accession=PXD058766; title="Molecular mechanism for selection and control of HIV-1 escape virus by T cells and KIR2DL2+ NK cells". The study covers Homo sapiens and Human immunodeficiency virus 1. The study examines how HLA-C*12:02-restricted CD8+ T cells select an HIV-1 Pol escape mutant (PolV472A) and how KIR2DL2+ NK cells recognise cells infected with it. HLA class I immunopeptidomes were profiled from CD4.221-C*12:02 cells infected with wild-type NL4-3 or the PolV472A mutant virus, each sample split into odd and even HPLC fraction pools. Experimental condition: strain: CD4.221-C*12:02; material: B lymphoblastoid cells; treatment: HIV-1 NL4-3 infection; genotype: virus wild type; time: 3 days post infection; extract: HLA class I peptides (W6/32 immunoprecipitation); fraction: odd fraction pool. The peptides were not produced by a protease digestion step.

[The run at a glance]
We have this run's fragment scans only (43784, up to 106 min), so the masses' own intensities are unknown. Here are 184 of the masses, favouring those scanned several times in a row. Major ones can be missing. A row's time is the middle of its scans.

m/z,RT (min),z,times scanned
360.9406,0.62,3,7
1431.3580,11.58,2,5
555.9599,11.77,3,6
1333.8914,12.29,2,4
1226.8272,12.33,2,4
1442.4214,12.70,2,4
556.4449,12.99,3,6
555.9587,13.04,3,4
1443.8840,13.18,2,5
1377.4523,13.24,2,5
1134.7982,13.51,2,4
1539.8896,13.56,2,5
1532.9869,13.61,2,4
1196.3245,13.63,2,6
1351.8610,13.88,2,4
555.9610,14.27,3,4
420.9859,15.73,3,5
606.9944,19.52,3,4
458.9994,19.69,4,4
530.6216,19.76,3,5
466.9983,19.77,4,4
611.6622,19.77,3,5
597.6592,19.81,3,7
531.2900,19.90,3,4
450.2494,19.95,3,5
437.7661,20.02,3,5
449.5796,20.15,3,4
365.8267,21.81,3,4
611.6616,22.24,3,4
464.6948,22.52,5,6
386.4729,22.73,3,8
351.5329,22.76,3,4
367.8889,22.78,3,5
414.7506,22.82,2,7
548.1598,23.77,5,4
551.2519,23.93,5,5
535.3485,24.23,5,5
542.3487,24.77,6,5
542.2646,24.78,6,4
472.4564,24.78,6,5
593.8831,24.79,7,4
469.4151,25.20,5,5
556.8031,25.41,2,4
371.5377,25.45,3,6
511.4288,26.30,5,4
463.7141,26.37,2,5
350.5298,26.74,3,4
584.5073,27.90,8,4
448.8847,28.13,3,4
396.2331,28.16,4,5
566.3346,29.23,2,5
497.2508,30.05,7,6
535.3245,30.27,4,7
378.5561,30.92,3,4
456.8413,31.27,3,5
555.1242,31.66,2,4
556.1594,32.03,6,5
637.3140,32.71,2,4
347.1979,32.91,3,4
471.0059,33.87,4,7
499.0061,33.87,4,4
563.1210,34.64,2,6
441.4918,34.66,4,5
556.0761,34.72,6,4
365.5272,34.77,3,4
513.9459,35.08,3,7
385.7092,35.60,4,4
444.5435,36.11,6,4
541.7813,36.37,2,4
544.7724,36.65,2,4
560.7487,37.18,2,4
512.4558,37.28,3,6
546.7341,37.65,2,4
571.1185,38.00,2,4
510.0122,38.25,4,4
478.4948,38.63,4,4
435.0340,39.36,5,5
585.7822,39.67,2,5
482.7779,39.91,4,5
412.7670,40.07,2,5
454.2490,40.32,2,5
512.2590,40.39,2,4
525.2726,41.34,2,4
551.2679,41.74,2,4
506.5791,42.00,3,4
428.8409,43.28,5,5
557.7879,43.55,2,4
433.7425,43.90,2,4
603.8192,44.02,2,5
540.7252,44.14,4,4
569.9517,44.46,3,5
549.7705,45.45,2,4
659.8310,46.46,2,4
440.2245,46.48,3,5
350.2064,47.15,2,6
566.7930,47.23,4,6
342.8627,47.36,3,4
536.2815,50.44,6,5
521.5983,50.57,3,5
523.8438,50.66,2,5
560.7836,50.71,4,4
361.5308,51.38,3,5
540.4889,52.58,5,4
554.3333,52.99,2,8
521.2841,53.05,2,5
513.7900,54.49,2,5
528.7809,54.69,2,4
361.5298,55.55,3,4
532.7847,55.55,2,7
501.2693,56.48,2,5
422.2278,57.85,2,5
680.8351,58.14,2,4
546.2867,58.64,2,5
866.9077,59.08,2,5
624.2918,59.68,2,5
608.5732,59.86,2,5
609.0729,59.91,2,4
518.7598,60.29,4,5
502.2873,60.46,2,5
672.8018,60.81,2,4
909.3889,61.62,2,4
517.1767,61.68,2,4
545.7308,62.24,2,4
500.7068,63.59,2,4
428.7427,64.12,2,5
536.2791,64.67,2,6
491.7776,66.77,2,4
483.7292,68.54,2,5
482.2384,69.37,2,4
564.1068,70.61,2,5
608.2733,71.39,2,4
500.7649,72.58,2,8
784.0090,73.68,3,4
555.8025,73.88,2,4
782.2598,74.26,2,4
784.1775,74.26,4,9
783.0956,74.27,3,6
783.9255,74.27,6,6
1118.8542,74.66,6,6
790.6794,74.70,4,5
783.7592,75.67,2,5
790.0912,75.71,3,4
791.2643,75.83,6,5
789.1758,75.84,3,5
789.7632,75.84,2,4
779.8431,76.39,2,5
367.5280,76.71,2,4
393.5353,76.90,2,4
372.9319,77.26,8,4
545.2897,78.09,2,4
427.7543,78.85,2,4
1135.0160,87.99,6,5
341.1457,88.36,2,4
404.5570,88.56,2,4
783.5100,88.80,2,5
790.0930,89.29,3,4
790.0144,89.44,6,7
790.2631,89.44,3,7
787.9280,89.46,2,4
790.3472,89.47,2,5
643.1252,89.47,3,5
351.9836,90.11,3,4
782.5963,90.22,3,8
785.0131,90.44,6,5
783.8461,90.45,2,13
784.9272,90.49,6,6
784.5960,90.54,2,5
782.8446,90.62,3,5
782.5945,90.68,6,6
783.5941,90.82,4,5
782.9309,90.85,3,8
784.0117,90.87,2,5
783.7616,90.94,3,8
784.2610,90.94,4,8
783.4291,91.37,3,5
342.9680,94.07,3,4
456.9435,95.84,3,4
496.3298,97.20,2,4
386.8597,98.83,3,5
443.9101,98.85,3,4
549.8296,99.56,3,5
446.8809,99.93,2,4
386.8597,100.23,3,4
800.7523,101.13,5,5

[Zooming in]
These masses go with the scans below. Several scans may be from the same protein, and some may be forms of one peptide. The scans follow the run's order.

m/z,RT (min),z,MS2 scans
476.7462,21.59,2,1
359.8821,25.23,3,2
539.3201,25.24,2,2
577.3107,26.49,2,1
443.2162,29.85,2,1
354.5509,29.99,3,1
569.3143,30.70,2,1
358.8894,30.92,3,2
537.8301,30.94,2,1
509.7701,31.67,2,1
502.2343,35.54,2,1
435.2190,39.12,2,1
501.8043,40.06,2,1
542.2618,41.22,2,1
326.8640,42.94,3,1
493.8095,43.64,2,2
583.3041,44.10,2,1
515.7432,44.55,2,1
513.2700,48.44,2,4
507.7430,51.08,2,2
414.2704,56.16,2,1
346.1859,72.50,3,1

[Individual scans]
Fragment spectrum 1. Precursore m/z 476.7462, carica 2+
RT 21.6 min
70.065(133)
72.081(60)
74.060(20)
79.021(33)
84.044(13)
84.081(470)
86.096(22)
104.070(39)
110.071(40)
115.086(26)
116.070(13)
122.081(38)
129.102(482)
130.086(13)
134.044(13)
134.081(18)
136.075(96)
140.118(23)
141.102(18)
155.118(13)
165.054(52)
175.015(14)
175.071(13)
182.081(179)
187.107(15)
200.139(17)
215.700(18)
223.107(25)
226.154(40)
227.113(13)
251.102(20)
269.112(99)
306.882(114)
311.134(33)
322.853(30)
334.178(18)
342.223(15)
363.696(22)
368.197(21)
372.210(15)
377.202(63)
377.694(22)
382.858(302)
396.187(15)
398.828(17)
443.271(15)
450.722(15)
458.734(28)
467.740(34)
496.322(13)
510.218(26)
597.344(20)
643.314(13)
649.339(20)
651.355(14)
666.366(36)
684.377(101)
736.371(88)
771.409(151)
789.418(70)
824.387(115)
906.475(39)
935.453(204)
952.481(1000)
Ions assigned: y1 at 182.081 | y2 at 269.112 | y5 at 510.218 | y8 at 824.387 | b3 at 342.223 | b4 at 443.271 | b6 at 597.344 | b7 at 684.377 | b8 at 771.409 | y2-H2O at 251.102 | b7-H2O at 666.366 | b7-NH3²⁺ at 334.178 | b8-H2O²⁺ at 377.202 | b8-NH3²⁺ at 377.694 | p-H2O²⁺ at 467.740 | p at 952.481 | immonium P at 70.065 | immonium T at 74.060 | immonium K-NH3 at 84.081 | immonium Y at 136.075
Candidate: KGRTPGSSY - 99%
From: E3 ubiquitin-protein ligase RNF25 (RNF25, Q96BH1)

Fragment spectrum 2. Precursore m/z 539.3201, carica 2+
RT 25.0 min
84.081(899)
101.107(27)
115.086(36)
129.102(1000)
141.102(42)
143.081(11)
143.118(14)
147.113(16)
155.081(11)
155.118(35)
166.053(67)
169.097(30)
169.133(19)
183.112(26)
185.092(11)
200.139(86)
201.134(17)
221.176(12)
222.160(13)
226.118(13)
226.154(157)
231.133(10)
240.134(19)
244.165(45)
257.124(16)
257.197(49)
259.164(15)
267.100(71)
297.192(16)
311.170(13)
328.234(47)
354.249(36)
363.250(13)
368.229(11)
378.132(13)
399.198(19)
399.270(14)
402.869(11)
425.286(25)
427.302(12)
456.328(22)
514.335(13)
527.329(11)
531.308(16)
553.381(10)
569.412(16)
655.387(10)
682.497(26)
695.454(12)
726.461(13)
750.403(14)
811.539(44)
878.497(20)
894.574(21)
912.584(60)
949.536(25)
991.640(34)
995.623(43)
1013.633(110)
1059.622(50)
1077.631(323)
Ions assigned: y1 at 166.053 | y2 at 267.100 | y6 at 750.403 | y7 at 878.497 | y8 at 949.536 | b2 at 200.139 | b3 at 328.234 | b4 at 456.328 | b5 at 569.412 | b6 at 682.497 | b7 at 811.539 | b8 at 912.584 | y3-H2O at 378.132 | b2-NH3 at 183.112 | b8-H2O at 894.574 | a1 at 101.107 | p at 1077.631 | immonium K-NH3 at 84.081
Candidate: KAKKIIETM[Oxidation] - 99%
From: Kinesin-like protein KIF20B (KIF20B, Q96Q89)

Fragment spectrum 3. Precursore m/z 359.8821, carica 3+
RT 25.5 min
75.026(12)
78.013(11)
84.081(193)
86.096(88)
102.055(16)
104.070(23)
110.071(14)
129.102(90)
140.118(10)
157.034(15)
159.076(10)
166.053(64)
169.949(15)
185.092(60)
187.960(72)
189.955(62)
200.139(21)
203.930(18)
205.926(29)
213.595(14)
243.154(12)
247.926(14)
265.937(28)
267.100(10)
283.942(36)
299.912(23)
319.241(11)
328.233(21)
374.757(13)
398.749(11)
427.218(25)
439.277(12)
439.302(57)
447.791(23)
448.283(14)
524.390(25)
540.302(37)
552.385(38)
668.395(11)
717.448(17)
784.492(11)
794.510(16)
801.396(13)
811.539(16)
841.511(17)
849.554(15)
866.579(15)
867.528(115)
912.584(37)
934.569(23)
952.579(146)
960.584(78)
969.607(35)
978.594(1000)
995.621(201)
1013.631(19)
The same neutral mass as scan 2, in a different charge state. Shared peaks include that scan's b2, b3, b7, b8, y1 and y2.
Ions assigned: y1 at 166.053 | y2 at 267.100 | b2 at 200.139 | b3 at 328.233 | b7 at 811.539 | b8 at 912.584 | b4-NH3 at 439.302 | b5-NH3 at 552.385 | b7-NH3 at 794.510 | b8-H2O²⁺ at 447.791 | b8-NH3²⁺ at 448.283 | immonium K-NH3 at 84.081 | immonium L/I at 86.096 | immonium E at 102.055
Candidate: KAKKIIETM[Oxidation] - 90%
From: Kinesin-like protein KIF20B (KIF20B, Q96Q89)

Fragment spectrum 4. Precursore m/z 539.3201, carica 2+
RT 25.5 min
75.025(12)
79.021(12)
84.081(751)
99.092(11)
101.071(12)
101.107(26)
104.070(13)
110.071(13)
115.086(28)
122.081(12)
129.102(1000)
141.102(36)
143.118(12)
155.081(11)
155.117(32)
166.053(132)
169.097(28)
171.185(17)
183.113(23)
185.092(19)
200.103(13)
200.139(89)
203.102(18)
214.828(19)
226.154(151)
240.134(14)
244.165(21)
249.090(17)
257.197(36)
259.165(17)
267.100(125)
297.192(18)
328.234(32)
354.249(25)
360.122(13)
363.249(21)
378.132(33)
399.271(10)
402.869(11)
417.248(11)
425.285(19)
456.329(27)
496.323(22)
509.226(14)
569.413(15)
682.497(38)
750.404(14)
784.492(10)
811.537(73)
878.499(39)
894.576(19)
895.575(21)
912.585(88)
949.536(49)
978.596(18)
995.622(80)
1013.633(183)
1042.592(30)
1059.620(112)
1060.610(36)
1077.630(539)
The same precursor as scan 2. Shared peaks include scan 2's b6, b7, b8, y1, y2, y6, y7 and y8.
Ions assigned: y1 at 166.053 | y2 at 267.100 | y4 at 509.226 | y6 at 750.404 | y7 at 878.499 | y8 at 949.536 | b2 at 200.139 | b3 at 328.234 | b4 at 456.329 | b5 at 569.413 | b6 at 682.497 | b7 at 811.537 | b8 at 912.585 | y2-CH4SO at 203.102 | y2-H2O at 249.090 | y3-H2O at 378.132 | b2-NH3 at 183.113 | b8-H2O at 894.576 | a1 at 101.107 | p at 1077.630 | immonium K-NH3 at 84.081 | b8-H2O+i at 895.575
Candidate: KAKKIIETM[Oxidation] - 99%
From: Kinesin-like protein KIF20B (KIF20B, Q96Q89)

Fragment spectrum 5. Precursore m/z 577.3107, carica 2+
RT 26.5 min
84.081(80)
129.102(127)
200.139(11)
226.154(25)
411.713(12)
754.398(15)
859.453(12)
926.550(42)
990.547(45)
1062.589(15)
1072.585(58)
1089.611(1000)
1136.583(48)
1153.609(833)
Ions assigned: y5 at 754.398 | b2 at 200.139 | b7 at 859.453 | p at 1153.609 | immonium K-NH3 at 84.081
Candidate: KAAEM[Oxidation]RRIY - 90%
From: Biogenesis of lysosome-related organelles complex 1 subunit 4 (BLOC1S4, Q9NUP1)

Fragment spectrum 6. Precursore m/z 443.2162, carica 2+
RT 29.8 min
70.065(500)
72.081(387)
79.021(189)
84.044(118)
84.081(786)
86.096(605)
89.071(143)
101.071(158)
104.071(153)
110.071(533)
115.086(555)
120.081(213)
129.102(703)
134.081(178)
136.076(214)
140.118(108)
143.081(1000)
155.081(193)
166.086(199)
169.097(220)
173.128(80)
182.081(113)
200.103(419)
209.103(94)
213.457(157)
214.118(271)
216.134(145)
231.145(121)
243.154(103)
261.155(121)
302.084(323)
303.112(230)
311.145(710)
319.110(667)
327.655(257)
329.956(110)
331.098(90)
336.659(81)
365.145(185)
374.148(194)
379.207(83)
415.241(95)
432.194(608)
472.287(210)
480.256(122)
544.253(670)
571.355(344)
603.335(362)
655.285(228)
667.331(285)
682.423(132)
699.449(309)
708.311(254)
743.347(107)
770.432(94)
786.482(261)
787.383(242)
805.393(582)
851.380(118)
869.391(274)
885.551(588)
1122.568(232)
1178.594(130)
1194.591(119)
Ions assigned: y2 at 303.112 | y3 at 374.148 | y5 at 544.253 | y6²⁺ at 336.659 | y7 at 743.347 | b2 at 143.081 | b3 at 214.118 | y5-CH4SO at 480.256 | y6-NH3 at 655.285 | a2 at 115.086 | int GLAH at 379.207 | immonium Q-NH3 at 84.044 | immonium L/I at 86.096 | immonium Q at 101.071 | immonium H at 110.071
Candidate: AAAQGLAHM[Oxidation] - 99%
From: StAR-related lipid transfer protein 13 (STARD13, Q9Y3M8)

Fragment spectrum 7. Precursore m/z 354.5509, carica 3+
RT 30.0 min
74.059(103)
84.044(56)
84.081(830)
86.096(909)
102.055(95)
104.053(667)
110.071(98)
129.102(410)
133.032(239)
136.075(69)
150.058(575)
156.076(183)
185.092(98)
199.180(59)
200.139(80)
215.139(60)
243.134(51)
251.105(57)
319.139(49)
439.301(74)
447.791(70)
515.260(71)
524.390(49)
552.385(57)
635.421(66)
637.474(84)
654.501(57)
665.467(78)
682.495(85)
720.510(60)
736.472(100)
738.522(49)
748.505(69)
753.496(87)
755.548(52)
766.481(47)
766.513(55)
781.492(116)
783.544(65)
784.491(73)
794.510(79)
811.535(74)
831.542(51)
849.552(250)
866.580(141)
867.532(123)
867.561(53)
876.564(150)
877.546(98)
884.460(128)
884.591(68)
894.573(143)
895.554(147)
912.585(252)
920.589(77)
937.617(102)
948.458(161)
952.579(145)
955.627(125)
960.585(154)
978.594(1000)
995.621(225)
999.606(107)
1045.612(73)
Relative to scan 3, this peptide measures about 15.99 Da lighter. The peaks in common include scan 3's b2, b7 and b8. Moved by the same mass: scan 3's y1 to 150.058, y2 to 251.105.
Ions assigned: y1 at 150.058 | y2 at 251.105 | b2 at 200.139 | b6 at 682.495 | b7 at 811.535 | b8 at 912.585 | b4-NH3 at 439.301 | b5-NH3 at 552.385 | b6-NH3 at 665.467 | b7-NH3 at 794.510 | b8-H2O at 894.573 | b8-NH3 at 895.554 | b8-H2O²⁺ at 447.791 | a6 at 654.501 | a7 at 783.544 | a8 at 884.591 | immonium T at 74.059 | immonium E-H2O at 84.044 | immonium K-NH3 at 84.081 | immonium L/I at 86.096 | immonium E at 102.055 | immonium M at 104.053
Candidate: KAKKIIETM - 98%
From: Kinesin-like protein KIF20B (KIF20B, Q96Q89)

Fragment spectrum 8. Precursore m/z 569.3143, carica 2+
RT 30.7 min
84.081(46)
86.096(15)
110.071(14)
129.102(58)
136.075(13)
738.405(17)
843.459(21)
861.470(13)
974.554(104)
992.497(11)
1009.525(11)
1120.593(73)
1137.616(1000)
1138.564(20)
Ions assigned: y5 at 738.405 | y8 at 1009.525 | b7 at 843.459 | y8-NH3 at 992.497 | p at 1137.616 | immonium K-NH3 at 84.081 | immonium L/I at 86.096 | immonium Y at 136.075
Candidate: KAAEMRRIY - 90%
From: Biogenesis of lysosome-related organelles complex 1 subunit 4 (BLOC1S4, Q9NUP1)

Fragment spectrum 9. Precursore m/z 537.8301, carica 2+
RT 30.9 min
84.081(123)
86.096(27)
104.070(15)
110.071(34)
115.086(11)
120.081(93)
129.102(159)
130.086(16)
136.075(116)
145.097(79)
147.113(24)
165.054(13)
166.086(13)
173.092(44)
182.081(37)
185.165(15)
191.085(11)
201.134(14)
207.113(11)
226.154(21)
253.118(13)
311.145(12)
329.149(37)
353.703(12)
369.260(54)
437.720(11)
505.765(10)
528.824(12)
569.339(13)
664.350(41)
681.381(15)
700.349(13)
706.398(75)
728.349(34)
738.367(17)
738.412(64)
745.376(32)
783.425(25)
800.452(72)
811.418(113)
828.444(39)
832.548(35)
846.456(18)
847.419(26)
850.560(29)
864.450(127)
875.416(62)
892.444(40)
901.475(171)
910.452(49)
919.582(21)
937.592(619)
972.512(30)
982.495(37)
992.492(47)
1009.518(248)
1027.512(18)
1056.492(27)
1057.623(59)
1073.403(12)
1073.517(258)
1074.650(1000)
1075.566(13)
Ions assigned: y6 at 706.398 | y6²⁺ at 353.703 | b3 at 369.260 | b7 at 832.548 | b8 at 919.582 | a2 at 185.165 | p-H2O²⁺ at 528.824 | p at 1074.650 | immonium L/I at 86.096 | immonium H at 110.071
Candidate: LVRPPIRSH - 90%
From: Cytoskeleton-associated protein 2 (CKAP2, Q8WWK9)

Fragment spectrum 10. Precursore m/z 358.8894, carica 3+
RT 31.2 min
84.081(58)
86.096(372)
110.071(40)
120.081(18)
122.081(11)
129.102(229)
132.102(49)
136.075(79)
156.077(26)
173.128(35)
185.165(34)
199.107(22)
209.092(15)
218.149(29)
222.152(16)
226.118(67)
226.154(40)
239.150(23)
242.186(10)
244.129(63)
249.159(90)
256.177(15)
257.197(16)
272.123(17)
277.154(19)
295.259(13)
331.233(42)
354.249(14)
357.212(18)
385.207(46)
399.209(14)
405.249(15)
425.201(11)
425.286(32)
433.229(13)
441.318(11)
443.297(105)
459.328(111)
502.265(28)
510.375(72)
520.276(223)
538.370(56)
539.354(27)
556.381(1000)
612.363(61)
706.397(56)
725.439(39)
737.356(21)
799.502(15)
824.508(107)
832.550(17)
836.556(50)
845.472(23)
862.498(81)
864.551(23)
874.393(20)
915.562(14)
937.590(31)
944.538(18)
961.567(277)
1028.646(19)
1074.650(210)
Ions assigned: y1 at 156.077 | y3 at 399.209 | y6 at 706.397 | y7 at 862.498 | y8 at 961.567 | b7 at 832.550 | y7-NH3 at 845.472 | y8-NH3 at 944.538 | a2 at 185.165 | p at 1074.650 | immonium L/I at 86.096 | immonium H at 110.071
Candidate: LVRPPIRSH - 99%
From: Cytoskeleton-associated protein 2 (CKAP2, Q8WWK9)

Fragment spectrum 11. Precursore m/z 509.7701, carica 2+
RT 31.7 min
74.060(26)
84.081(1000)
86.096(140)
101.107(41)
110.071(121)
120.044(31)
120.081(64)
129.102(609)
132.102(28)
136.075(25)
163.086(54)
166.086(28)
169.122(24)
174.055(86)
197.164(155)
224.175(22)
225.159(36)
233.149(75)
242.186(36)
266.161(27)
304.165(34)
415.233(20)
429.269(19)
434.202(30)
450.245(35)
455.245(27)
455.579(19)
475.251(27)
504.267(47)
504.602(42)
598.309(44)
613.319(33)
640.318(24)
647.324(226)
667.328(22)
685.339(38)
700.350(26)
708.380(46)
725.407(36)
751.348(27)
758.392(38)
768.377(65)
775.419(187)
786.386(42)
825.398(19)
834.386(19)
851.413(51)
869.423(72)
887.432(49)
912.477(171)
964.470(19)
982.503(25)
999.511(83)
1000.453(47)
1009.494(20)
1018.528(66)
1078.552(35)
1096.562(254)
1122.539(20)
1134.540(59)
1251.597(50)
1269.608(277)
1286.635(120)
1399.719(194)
Ions assigned: y1 at 132.102 | y2 at 233.149 | b5 at 598.309 | b6 at 685.339 | b7 at 786.386 | b8 at 887.432 | b6-H2O at 667.328 | b7-H2O at 768.377 | b8-H2O at 869.423 | a1 at 101.107 | a7 at 758.392 | p at 1018.528 | immonium T at 74.060 | immonium K-NH3 at 84.081 | immonium L/I at 86.096 | immonium H at 110.071 | immonium F at 120.081
Candidate: KAFNHSTTL - 90%
From: Zinc finger protein 253 (ZNF253, O75346)

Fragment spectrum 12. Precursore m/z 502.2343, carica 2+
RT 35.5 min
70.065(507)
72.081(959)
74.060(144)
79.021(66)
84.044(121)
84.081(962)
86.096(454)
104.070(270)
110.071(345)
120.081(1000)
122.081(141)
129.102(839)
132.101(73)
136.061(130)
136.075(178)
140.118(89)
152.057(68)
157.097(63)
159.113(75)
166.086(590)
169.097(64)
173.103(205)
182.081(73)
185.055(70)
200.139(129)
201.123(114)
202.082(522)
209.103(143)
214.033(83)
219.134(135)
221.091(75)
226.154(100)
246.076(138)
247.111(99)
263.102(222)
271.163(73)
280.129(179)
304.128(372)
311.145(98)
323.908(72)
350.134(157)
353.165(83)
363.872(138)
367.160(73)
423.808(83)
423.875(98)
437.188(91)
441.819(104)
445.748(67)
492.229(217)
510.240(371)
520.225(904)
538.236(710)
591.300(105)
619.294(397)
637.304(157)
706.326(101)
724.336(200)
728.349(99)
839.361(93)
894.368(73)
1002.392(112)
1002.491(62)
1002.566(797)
Ions assigned: y1 at 166.086 | y2 at 280.129 | y3 at 367.160 | b2 at 209.103 | b4 at 437.188 | b5 at 538.236 | b6 at 637.304 | b7 at 724.336 | y2-NH3 at 263.102 | y3-NH3 at 350.134 | b5-H2O at 520.225 | b6-H2O at 619.294 | b7-H2O at 706.326 | a5 at 510.240 | int TV at 201.123 | int SN at 202.082 | immonium V at 72.081 | immonium T at 74.060 | immonium H at 110.071 | immonium F at 120.081
Candidate: HANNTVSNF - 99%
From: Heat shock protein 105 kDa (HSPH1, Q92598)

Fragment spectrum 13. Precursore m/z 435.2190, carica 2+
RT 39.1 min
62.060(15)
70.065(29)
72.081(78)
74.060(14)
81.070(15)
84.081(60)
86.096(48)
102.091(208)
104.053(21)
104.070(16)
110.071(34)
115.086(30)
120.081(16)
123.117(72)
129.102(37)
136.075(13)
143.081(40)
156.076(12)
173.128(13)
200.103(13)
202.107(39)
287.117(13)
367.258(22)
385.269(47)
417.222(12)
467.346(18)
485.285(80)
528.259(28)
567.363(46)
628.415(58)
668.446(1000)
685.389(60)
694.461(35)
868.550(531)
Against scan 6, this peptide measures about 15.99 Da lighter. The peaks in common include that scan's b2. Shifted by that mass: that scan's y2 to 287.117, y5 to 528.259.
Ions assigned: y2 at 287.117 | y5 at 528.259 | b2 at 143.081 | a2 at 115.086 | immonium L/I at 86.096 | immonium M at 104.053 | immonium H at 110.071
Candidate: AAAQGLAHM - 90%
From: StAR-related lipid transfer protein 13 (STARD13, Q9Y3M8)

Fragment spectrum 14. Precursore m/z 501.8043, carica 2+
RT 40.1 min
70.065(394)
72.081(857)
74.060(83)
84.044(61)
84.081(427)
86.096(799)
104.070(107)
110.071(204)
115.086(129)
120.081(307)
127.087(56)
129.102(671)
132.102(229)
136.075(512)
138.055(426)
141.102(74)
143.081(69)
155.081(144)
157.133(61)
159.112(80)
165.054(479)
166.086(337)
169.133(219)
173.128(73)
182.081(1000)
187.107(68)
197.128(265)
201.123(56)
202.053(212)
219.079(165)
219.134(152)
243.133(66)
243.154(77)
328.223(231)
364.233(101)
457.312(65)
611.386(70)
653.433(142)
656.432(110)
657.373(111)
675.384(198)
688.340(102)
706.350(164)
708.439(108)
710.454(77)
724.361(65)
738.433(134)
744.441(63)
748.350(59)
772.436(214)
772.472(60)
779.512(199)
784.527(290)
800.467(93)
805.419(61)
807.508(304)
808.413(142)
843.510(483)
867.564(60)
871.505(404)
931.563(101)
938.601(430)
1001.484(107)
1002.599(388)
Ions assigned: y1 at 132.102 | y3 at 328.223 | y6 at 656.432 | y7 at 784.527 | y8 at 931.563 | b2 at 219.079 | b6 at 675.384 | b7 at 772.436 | b8 at 871.505 | y8-CH4SO at 867.564 | b2-CH4SO at 155.081 | b6-CH4SO at 611.386 | b6-H2O at 657.373 | b7-CH4SO at 708.439 | b8-CH4SO at 807.508 | a7 at 744.441 | a8 at 843.510 | p at 1002.599 | int KSKL at 457.312 | immonium P at 70.065 | immonium V at 72.081 | immonium K-NH3 at 84.081 | immonium L/I at 86.096
Candidate: AM[Oxidation]KSKLPVL - 99%
From: Serine/threonine/tyrosine-interacting protein (STYX, Q8WUJ0)

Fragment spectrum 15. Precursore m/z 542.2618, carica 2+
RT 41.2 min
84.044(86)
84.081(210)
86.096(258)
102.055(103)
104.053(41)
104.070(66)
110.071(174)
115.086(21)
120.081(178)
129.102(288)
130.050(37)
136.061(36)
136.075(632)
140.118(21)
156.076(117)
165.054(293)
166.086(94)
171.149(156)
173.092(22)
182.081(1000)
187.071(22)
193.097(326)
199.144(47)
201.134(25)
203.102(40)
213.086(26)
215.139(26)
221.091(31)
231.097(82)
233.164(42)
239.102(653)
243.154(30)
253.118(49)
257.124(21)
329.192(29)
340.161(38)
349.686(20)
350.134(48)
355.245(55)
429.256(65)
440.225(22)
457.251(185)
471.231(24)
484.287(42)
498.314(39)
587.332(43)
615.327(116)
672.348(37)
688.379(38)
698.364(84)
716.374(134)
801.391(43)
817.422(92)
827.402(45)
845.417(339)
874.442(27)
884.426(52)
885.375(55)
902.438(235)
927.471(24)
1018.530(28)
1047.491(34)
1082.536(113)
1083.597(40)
Ions assigned: y1 at 182.081 | y2 at 239.102 | y7 at 885.375 | b2 at 199.144 | b3 at 355.245 | b4 at 484.287 | b5 at 615.327 | b6 at 716.374 | b7 at 845.417 | b8 at 902.438 | y2-H2O at 221.091 | y3-H2O at 350.134 | b6-H2O at 698.364 | b6-H2O²⁺ at 349.686 | b7-H2O at 827.402 | b8-H2O at 884.426 | a2 at 171.149 | a5 at 587.332 | a6 at 688.379 | a7 at 817.422 | a8 at 874.442 | int EG at 187.071 | int TE-CO at 203.102 | int TE-H2O at 213.086 | int TE at 231.097 | immonium E-H2O at 84.044 | immonium E at 102.055 | immonium M at 104.053 | immonium Y at 136.075
Candidate: VVREMTEGY - 99%
From: Protein timeless homolog (TIMELESS, Q9UNS1)

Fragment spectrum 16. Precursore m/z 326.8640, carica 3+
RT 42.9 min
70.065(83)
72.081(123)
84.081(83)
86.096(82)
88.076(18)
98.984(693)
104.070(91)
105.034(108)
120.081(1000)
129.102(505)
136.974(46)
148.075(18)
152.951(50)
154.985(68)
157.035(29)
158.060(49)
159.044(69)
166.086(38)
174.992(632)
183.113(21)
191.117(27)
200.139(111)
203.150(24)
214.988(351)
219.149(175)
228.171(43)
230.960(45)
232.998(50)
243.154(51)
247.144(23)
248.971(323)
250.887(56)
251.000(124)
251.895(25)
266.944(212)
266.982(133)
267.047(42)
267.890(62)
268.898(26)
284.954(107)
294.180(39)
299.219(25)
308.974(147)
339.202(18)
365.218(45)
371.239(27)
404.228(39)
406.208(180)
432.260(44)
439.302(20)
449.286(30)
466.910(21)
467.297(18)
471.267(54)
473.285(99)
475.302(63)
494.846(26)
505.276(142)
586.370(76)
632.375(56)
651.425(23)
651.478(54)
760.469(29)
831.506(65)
Ions assigned: y1 at 166.086 | y2 at 294.180 | y3 at 365.218 | y3²⁺ at 183.113 | y6 at 632.375 | y7 at 760.469 | y8 at 831.506 | b4 at 404.228 | y1-H2O at 148.075 | a2 at 191.117 | int GPIA at 339.202 | immonium P at 70.065 | immonium K-NH3 at 84.081 | immonium L/I at 86.096 | immonium F at 120.081
Candidate: FAKGPIAKF - 99%
From: UDP-glucose:glycoprotein glucosyltransferase 1 (UGGT1, Q9NYU2)

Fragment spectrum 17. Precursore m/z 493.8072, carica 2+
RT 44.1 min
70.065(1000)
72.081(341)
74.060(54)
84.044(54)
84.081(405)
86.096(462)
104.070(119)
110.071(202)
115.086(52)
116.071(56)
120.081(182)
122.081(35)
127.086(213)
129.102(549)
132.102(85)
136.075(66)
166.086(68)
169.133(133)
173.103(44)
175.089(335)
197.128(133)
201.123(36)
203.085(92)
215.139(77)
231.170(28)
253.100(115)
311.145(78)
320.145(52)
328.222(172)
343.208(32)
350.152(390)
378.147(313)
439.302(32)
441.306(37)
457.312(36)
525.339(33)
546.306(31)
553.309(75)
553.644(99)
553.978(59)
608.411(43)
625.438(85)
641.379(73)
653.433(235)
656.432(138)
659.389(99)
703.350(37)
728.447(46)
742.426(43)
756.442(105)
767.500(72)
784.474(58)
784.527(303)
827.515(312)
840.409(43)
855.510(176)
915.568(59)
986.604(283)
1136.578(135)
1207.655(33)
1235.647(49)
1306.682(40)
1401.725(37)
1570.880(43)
Against scan 14, the neutral mass is about 15.99 Da lighter. Recurring here: scan 14's y1, y3, y6 and y7. Moved by the same mass: scan 14's b2 to 203.085, b6 to 659.389, b7 to 756.442, b8 to 855.510, y8 to 915.568.
Ions assigned: y1 at 132.102 | y2 at 231.170 | y3 at 328.222 | y4 at 441.306 | y6 at 656.432 | y7 at 784.527 | y8 at 915.568 | b2 at 203.085 | b5 at 546.306 | b6 at 659.389 | b7 at 756.442 | b8 at 855.510 | y7-NH3 at 767.500 | b6-H2O at 641.379 | a2 at 175.089 | a7 at 728.447 | a8 at 827.515 | p at 986.604 | int PV-CO at 169.133 | int PV at 197.128 | int KSKL at 457.312 | immonium P at 70.065 | immonium V at 72.081 | immonium K-NH3 at 84.081 | immonium L/I at 86.096
Candidate: AMKSKLPVL - 99%
From: Serine/threonine/tyrosine-interacting protein (STYX, Q8WUJ0)

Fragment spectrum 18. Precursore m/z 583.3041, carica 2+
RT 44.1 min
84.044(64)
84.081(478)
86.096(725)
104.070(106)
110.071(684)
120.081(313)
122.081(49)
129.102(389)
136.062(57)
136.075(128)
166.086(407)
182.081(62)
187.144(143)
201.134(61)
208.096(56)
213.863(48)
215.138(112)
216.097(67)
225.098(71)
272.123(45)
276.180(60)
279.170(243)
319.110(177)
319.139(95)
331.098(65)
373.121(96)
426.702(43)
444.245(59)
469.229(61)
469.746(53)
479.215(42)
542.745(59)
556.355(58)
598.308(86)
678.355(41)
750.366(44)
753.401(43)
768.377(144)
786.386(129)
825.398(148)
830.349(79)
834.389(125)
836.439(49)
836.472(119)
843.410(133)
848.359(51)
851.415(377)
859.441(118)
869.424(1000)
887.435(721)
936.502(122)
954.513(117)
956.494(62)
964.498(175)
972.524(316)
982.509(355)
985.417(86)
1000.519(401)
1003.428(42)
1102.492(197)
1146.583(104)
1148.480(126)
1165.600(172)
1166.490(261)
Relative to scan 11, the neutral mass is about 147.07 Da heavier. The peaks in common include that scan's b5, b7 and b8. Shifted by that mass: that scan's y1 to 279.170 (y2 here).
Ions assigned: y1 at 166.086 | y2 at 279.170 | b5 at 598.308 | b7 at 786.386 | b8 at 887.435 | b9 at 1000.519 | b7-H2O at 768.377 | b8-H2O at 869.424 | b9-H2O at 982.509 | a8 at 859.441 | a9 at 972.524 | p at 1165.600 | int TL-CO at 187.144 | int TL at 215.138 | int HS at 225.098 | immonium K-NH3 at 84.081 | immonium L/I at 86.096 | immonium H at 110.071 | immonium F at 120.081
Candidate: KAFNHSTTLF - 90%
From: Zinc finger protein 253 (ZNF253, O75346)

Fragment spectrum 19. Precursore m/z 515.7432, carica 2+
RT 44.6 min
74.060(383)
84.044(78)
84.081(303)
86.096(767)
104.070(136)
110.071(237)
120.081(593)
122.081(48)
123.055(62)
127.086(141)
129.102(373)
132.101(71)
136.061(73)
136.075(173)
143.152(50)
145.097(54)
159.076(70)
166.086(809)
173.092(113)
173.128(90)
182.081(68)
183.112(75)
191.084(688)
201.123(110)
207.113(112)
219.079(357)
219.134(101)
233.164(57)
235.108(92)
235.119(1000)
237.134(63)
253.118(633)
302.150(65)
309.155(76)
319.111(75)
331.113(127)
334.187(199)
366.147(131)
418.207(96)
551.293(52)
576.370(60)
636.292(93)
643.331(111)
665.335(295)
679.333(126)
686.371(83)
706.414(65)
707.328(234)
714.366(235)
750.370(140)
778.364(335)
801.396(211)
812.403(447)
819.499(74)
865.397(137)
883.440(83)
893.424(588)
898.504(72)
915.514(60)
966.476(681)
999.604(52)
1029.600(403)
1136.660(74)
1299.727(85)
Ions assigned: y1 at 166.086 | y2 at 253.118 | y5 at 551.293 | y6 at 665.335 | y7 at 812.403 | y8 at 883.440 | b2 at 219.079 | b3 at 366.147 | b5 at 636.292 | b6 at 707.328 | b7 at 778.364 | b8 at 865.397 | y2-H2O at 235.108 | b3-CH4SO at 302.150 | b6-CH4SO at 643.331 | b7-CH4SO at 714.366 | b8-CH4SO at 801.396 | a2 at 191.084 | a6 at 679.333 | a7 at 750.370 | immonium F at 120.081
Candidate: M[Oxidation]AFNRAASF - 99%
From: Protein timeless homolog (TIMELESS, Q9UNS1)

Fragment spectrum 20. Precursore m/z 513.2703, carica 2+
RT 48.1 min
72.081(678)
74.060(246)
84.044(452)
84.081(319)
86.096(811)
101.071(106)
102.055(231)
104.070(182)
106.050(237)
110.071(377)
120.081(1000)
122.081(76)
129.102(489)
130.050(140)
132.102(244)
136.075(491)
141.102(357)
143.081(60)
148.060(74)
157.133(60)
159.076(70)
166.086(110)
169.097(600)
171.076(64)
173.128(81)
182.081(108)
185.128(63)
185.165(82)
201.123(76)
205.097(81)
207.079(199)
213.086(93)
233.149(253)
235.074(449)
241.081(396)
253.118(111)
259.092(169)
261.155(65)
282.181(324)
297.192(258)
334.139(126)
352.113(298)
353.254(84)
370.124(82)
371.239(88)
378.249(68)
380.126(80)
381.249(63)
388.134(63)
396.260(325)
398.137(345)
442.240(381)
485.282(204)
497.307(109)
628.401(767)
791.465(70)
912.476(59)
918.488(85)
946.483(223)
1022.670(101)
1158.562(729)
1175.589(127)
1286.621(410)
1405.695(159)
Ions assigned: y1 at 132.102 | y2 at 233.149 | y6 at 628.401 | y7 at 791.465 | b2 at 235.074 | b3 at 398.137 | b2-CH4SO at 171.076 | b3-CH4SO at 334.139 | b3-H2O at 380.126 | a2 at 207.079 | int PAK at 297.192 | int PAKV at 396.260 | int PAKVT at 497.307 | immonium V at 72.081 | immonium T at 74.060 | immonium K-NH3 at 84.081 | immonium L/I at 86.096 | immonium Y at 136.075
Candidate: M[Oxidation]SYPAKVTL - 99%
From: Trimeric intracellular cation channel type B (TMEM38B, Q9NVV0)

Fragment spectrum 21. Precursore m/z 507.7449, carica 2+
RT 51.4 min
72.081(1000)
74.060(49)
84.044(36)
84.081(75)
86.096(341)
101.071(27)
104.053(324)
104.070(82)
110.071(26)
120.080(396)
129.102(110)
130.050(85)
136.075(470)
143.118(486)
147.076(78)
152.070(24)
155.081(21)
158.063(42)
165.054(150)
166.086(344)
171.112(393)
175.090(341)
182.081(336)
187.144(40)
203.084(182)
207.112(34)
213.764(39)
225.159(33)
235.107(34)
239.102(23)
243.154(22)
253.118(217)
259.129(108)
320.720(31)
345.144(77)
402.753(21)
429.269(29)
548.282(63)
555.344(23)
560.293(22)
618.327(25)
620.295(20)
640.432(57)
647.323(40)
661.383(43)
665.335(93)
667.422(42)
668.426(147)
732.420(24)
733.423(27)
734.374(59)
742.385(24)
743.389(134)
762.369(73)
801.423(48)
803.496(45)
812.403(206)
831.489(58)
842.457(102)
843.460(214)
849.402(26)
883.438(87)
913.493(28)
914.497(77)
Against scan 19, this peptide measures about 16.00 Da lighter. Shared peaks include scan 19's y1, y2, y6, y7 and y8. Shifted by that mass: scan 19's b2 to 203.084, b5 to 620.295, b7 to 762.369, b8 to 849.402.
Ions assigned: y1 at 166.086 | y2 at 253.118 | y6 at 665.335 | y7 at 812.403 | y8 at 883.438 | b2 at 203.084 | b5 at 620.295 | b7 at 762.369 | b8 at 849.402 | y2-H2O at 235.107 | y6-H2O at 647.323 | a2 at 175.090 | a7 at 734.374 | immonium M at 104.053 | immonium F at 120.080
Candidate: MAFNRAASF - 99%
From: Protein timeless homolog (TIMELESS, Q9UNS1)

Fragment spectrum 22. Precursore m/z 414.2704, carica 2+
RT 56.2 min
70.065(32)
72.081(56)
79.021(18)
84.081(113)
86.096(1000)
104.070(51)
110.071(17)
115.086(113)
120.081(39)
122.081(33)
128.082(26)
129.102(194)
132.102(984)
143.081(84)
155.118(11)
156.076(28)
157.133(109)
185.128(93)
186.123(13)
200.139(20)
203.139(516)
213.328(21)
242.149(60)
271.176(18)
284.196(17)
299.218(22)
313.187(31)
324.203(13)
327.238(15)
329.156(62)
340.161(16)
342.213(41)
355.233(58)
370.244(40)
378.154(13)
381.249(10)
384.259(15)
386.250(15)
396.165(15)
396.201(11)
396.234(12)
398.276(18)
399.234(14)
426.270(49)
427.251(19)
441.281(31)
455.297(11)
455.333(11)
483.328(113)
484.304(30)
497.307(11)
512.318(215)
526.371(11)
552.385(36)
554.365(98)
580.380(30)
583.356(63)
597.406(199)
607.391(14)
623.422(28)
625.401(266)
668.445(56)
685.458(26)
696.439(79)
Ions assigned: y1 at 132.102 | y2 at 203.139 | y7 at 685.458 | b2 at 143.081 | b3 at 271.176 | b4 at 342.213 | b5 at 399.234 | b6 at 512.318 | b7 at 625.401 | b8 at 696.439 | y2-H2O at 185.128 | b4-H2O at 324.203 | b7-H2O at 607.391 | a2 at 115.086 | a7 at 597.406 | a8 at 668.445 | int AK at 200.139 | int AGL at 242.149 | int GLL at 284.196 | int AGLL at 355.233 | int KAGL at 370.244 | immonium K-NH3 at 84.081 | immonium L/I at 86.096
Candidate: AAKAGLLAL - 99%
From: Succinate dehydrogenase [ubiquinone] cytochrome b small subunit, mitochondrial (SDHD, O14521)

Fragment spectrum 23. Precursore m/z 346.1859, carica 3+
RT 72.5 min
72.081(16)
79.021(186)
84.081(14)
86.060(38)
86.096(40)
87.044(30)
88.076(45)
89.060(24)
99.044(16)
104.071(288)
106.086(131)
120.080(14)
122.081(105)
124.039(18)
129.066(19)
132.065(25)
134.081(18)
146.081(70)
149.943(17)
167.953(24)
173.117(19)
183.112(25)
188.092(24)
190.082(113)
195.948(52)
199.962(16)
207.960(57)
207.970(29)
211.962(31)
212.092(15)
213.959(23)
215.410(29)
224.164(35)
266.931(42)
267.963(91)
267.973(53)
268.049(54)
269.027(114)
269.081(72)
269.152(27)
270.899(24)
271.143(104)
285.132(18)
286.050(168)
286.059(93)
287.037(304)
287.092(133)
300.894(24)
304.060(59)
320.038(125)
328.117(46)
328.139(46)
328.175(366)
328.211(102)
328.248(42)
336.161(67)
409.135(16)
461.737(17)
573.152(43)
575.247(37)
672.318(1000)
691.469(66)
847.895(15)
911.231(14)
Ions assigned: no ion series assigned
Candidate: not identified

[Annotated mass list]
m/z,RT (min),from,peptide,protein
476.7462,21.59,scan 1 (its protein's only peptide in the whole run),KGRTPGSSY,RNF25 (rests on one peptide)
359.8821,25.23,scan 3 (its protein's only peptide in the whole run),KAKKIIETM[Oxidation],KIF20B (rests on one peptide)
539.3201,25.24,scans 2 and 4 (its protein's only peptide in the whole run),KAKKIIETM[Oxidation],KIF20B (rests on one peptide)
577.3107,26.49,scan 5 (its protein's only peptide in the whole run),KAAEM[Oxidation]RRIY,BLOC1S4 (rests on one peptide)
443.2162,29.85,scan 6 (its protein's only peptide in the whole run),AAAQGLAHM[Oxidation],STARD13 (rests on one peptide)
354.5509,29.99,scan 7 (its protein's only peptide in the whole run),KAKKIIETM,KIF20B (rests on one peptide)
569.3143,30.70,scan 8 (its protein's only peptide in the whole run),KAAEMRRIY,BLOC1S4 (rests on one peptide)
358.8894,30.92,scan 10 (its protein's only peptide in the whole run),LVRPPIRSH,CKAP2 (rests on one peptide)
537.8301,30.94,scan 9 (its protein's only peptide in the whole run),LVRPPIRSH,CKAP2 (rests on one peptide)
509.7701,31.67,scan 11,KAFNHSTTL,ZNF253
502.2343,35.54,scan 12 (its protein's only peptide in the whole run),HANNTVSNF,HSPH1 (rests on one peptide)
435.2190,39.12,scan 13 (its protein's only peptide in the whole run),AAAQGLAHM,STARD13 (rests on one peptide)
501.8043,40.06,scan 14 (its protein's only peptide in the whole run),AM[Oxidation]KSKLPVL,STYX (rests on one peptide)
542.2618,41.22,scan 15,VVREMTEGY,TIMELESS
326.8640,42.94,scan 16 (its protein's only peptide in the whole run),FAKGPIAKF,UGGT1 (rests on one peptide)
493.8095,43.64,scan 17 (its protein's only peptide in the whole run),AMKSKLPVL,STYX (rests on one peptide)
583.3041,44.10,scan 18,KAFNHSTTLF,ZNF253
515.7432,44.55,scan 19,M[Oxidation]AFNRAASF,TIMELESS
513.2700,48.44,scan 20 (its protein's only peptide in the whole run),M[Oxidation]SYPAKVTL,TMEM38B (rests on one peptide)
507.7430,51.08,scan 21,MAFNRAASF,TIMELESS
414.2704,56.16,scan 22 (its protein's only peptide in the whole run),AAKAGLLAL,SDHD (rests on one peptide)
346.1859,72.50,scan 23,unassigned,-

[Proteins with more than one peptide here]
- Scans 11 and 18: 2 peptides of Zinc finger protein 253 (ZNF253, O75346). These scans cover residues 375-384 of its 499 residues.
- Scans 15, 19 and 21: 2 peptides of Protein timeless homolog (TIMELESS, Q9UNS1). These scans cover residues 386-394 and 799-807 of its 1208 residues.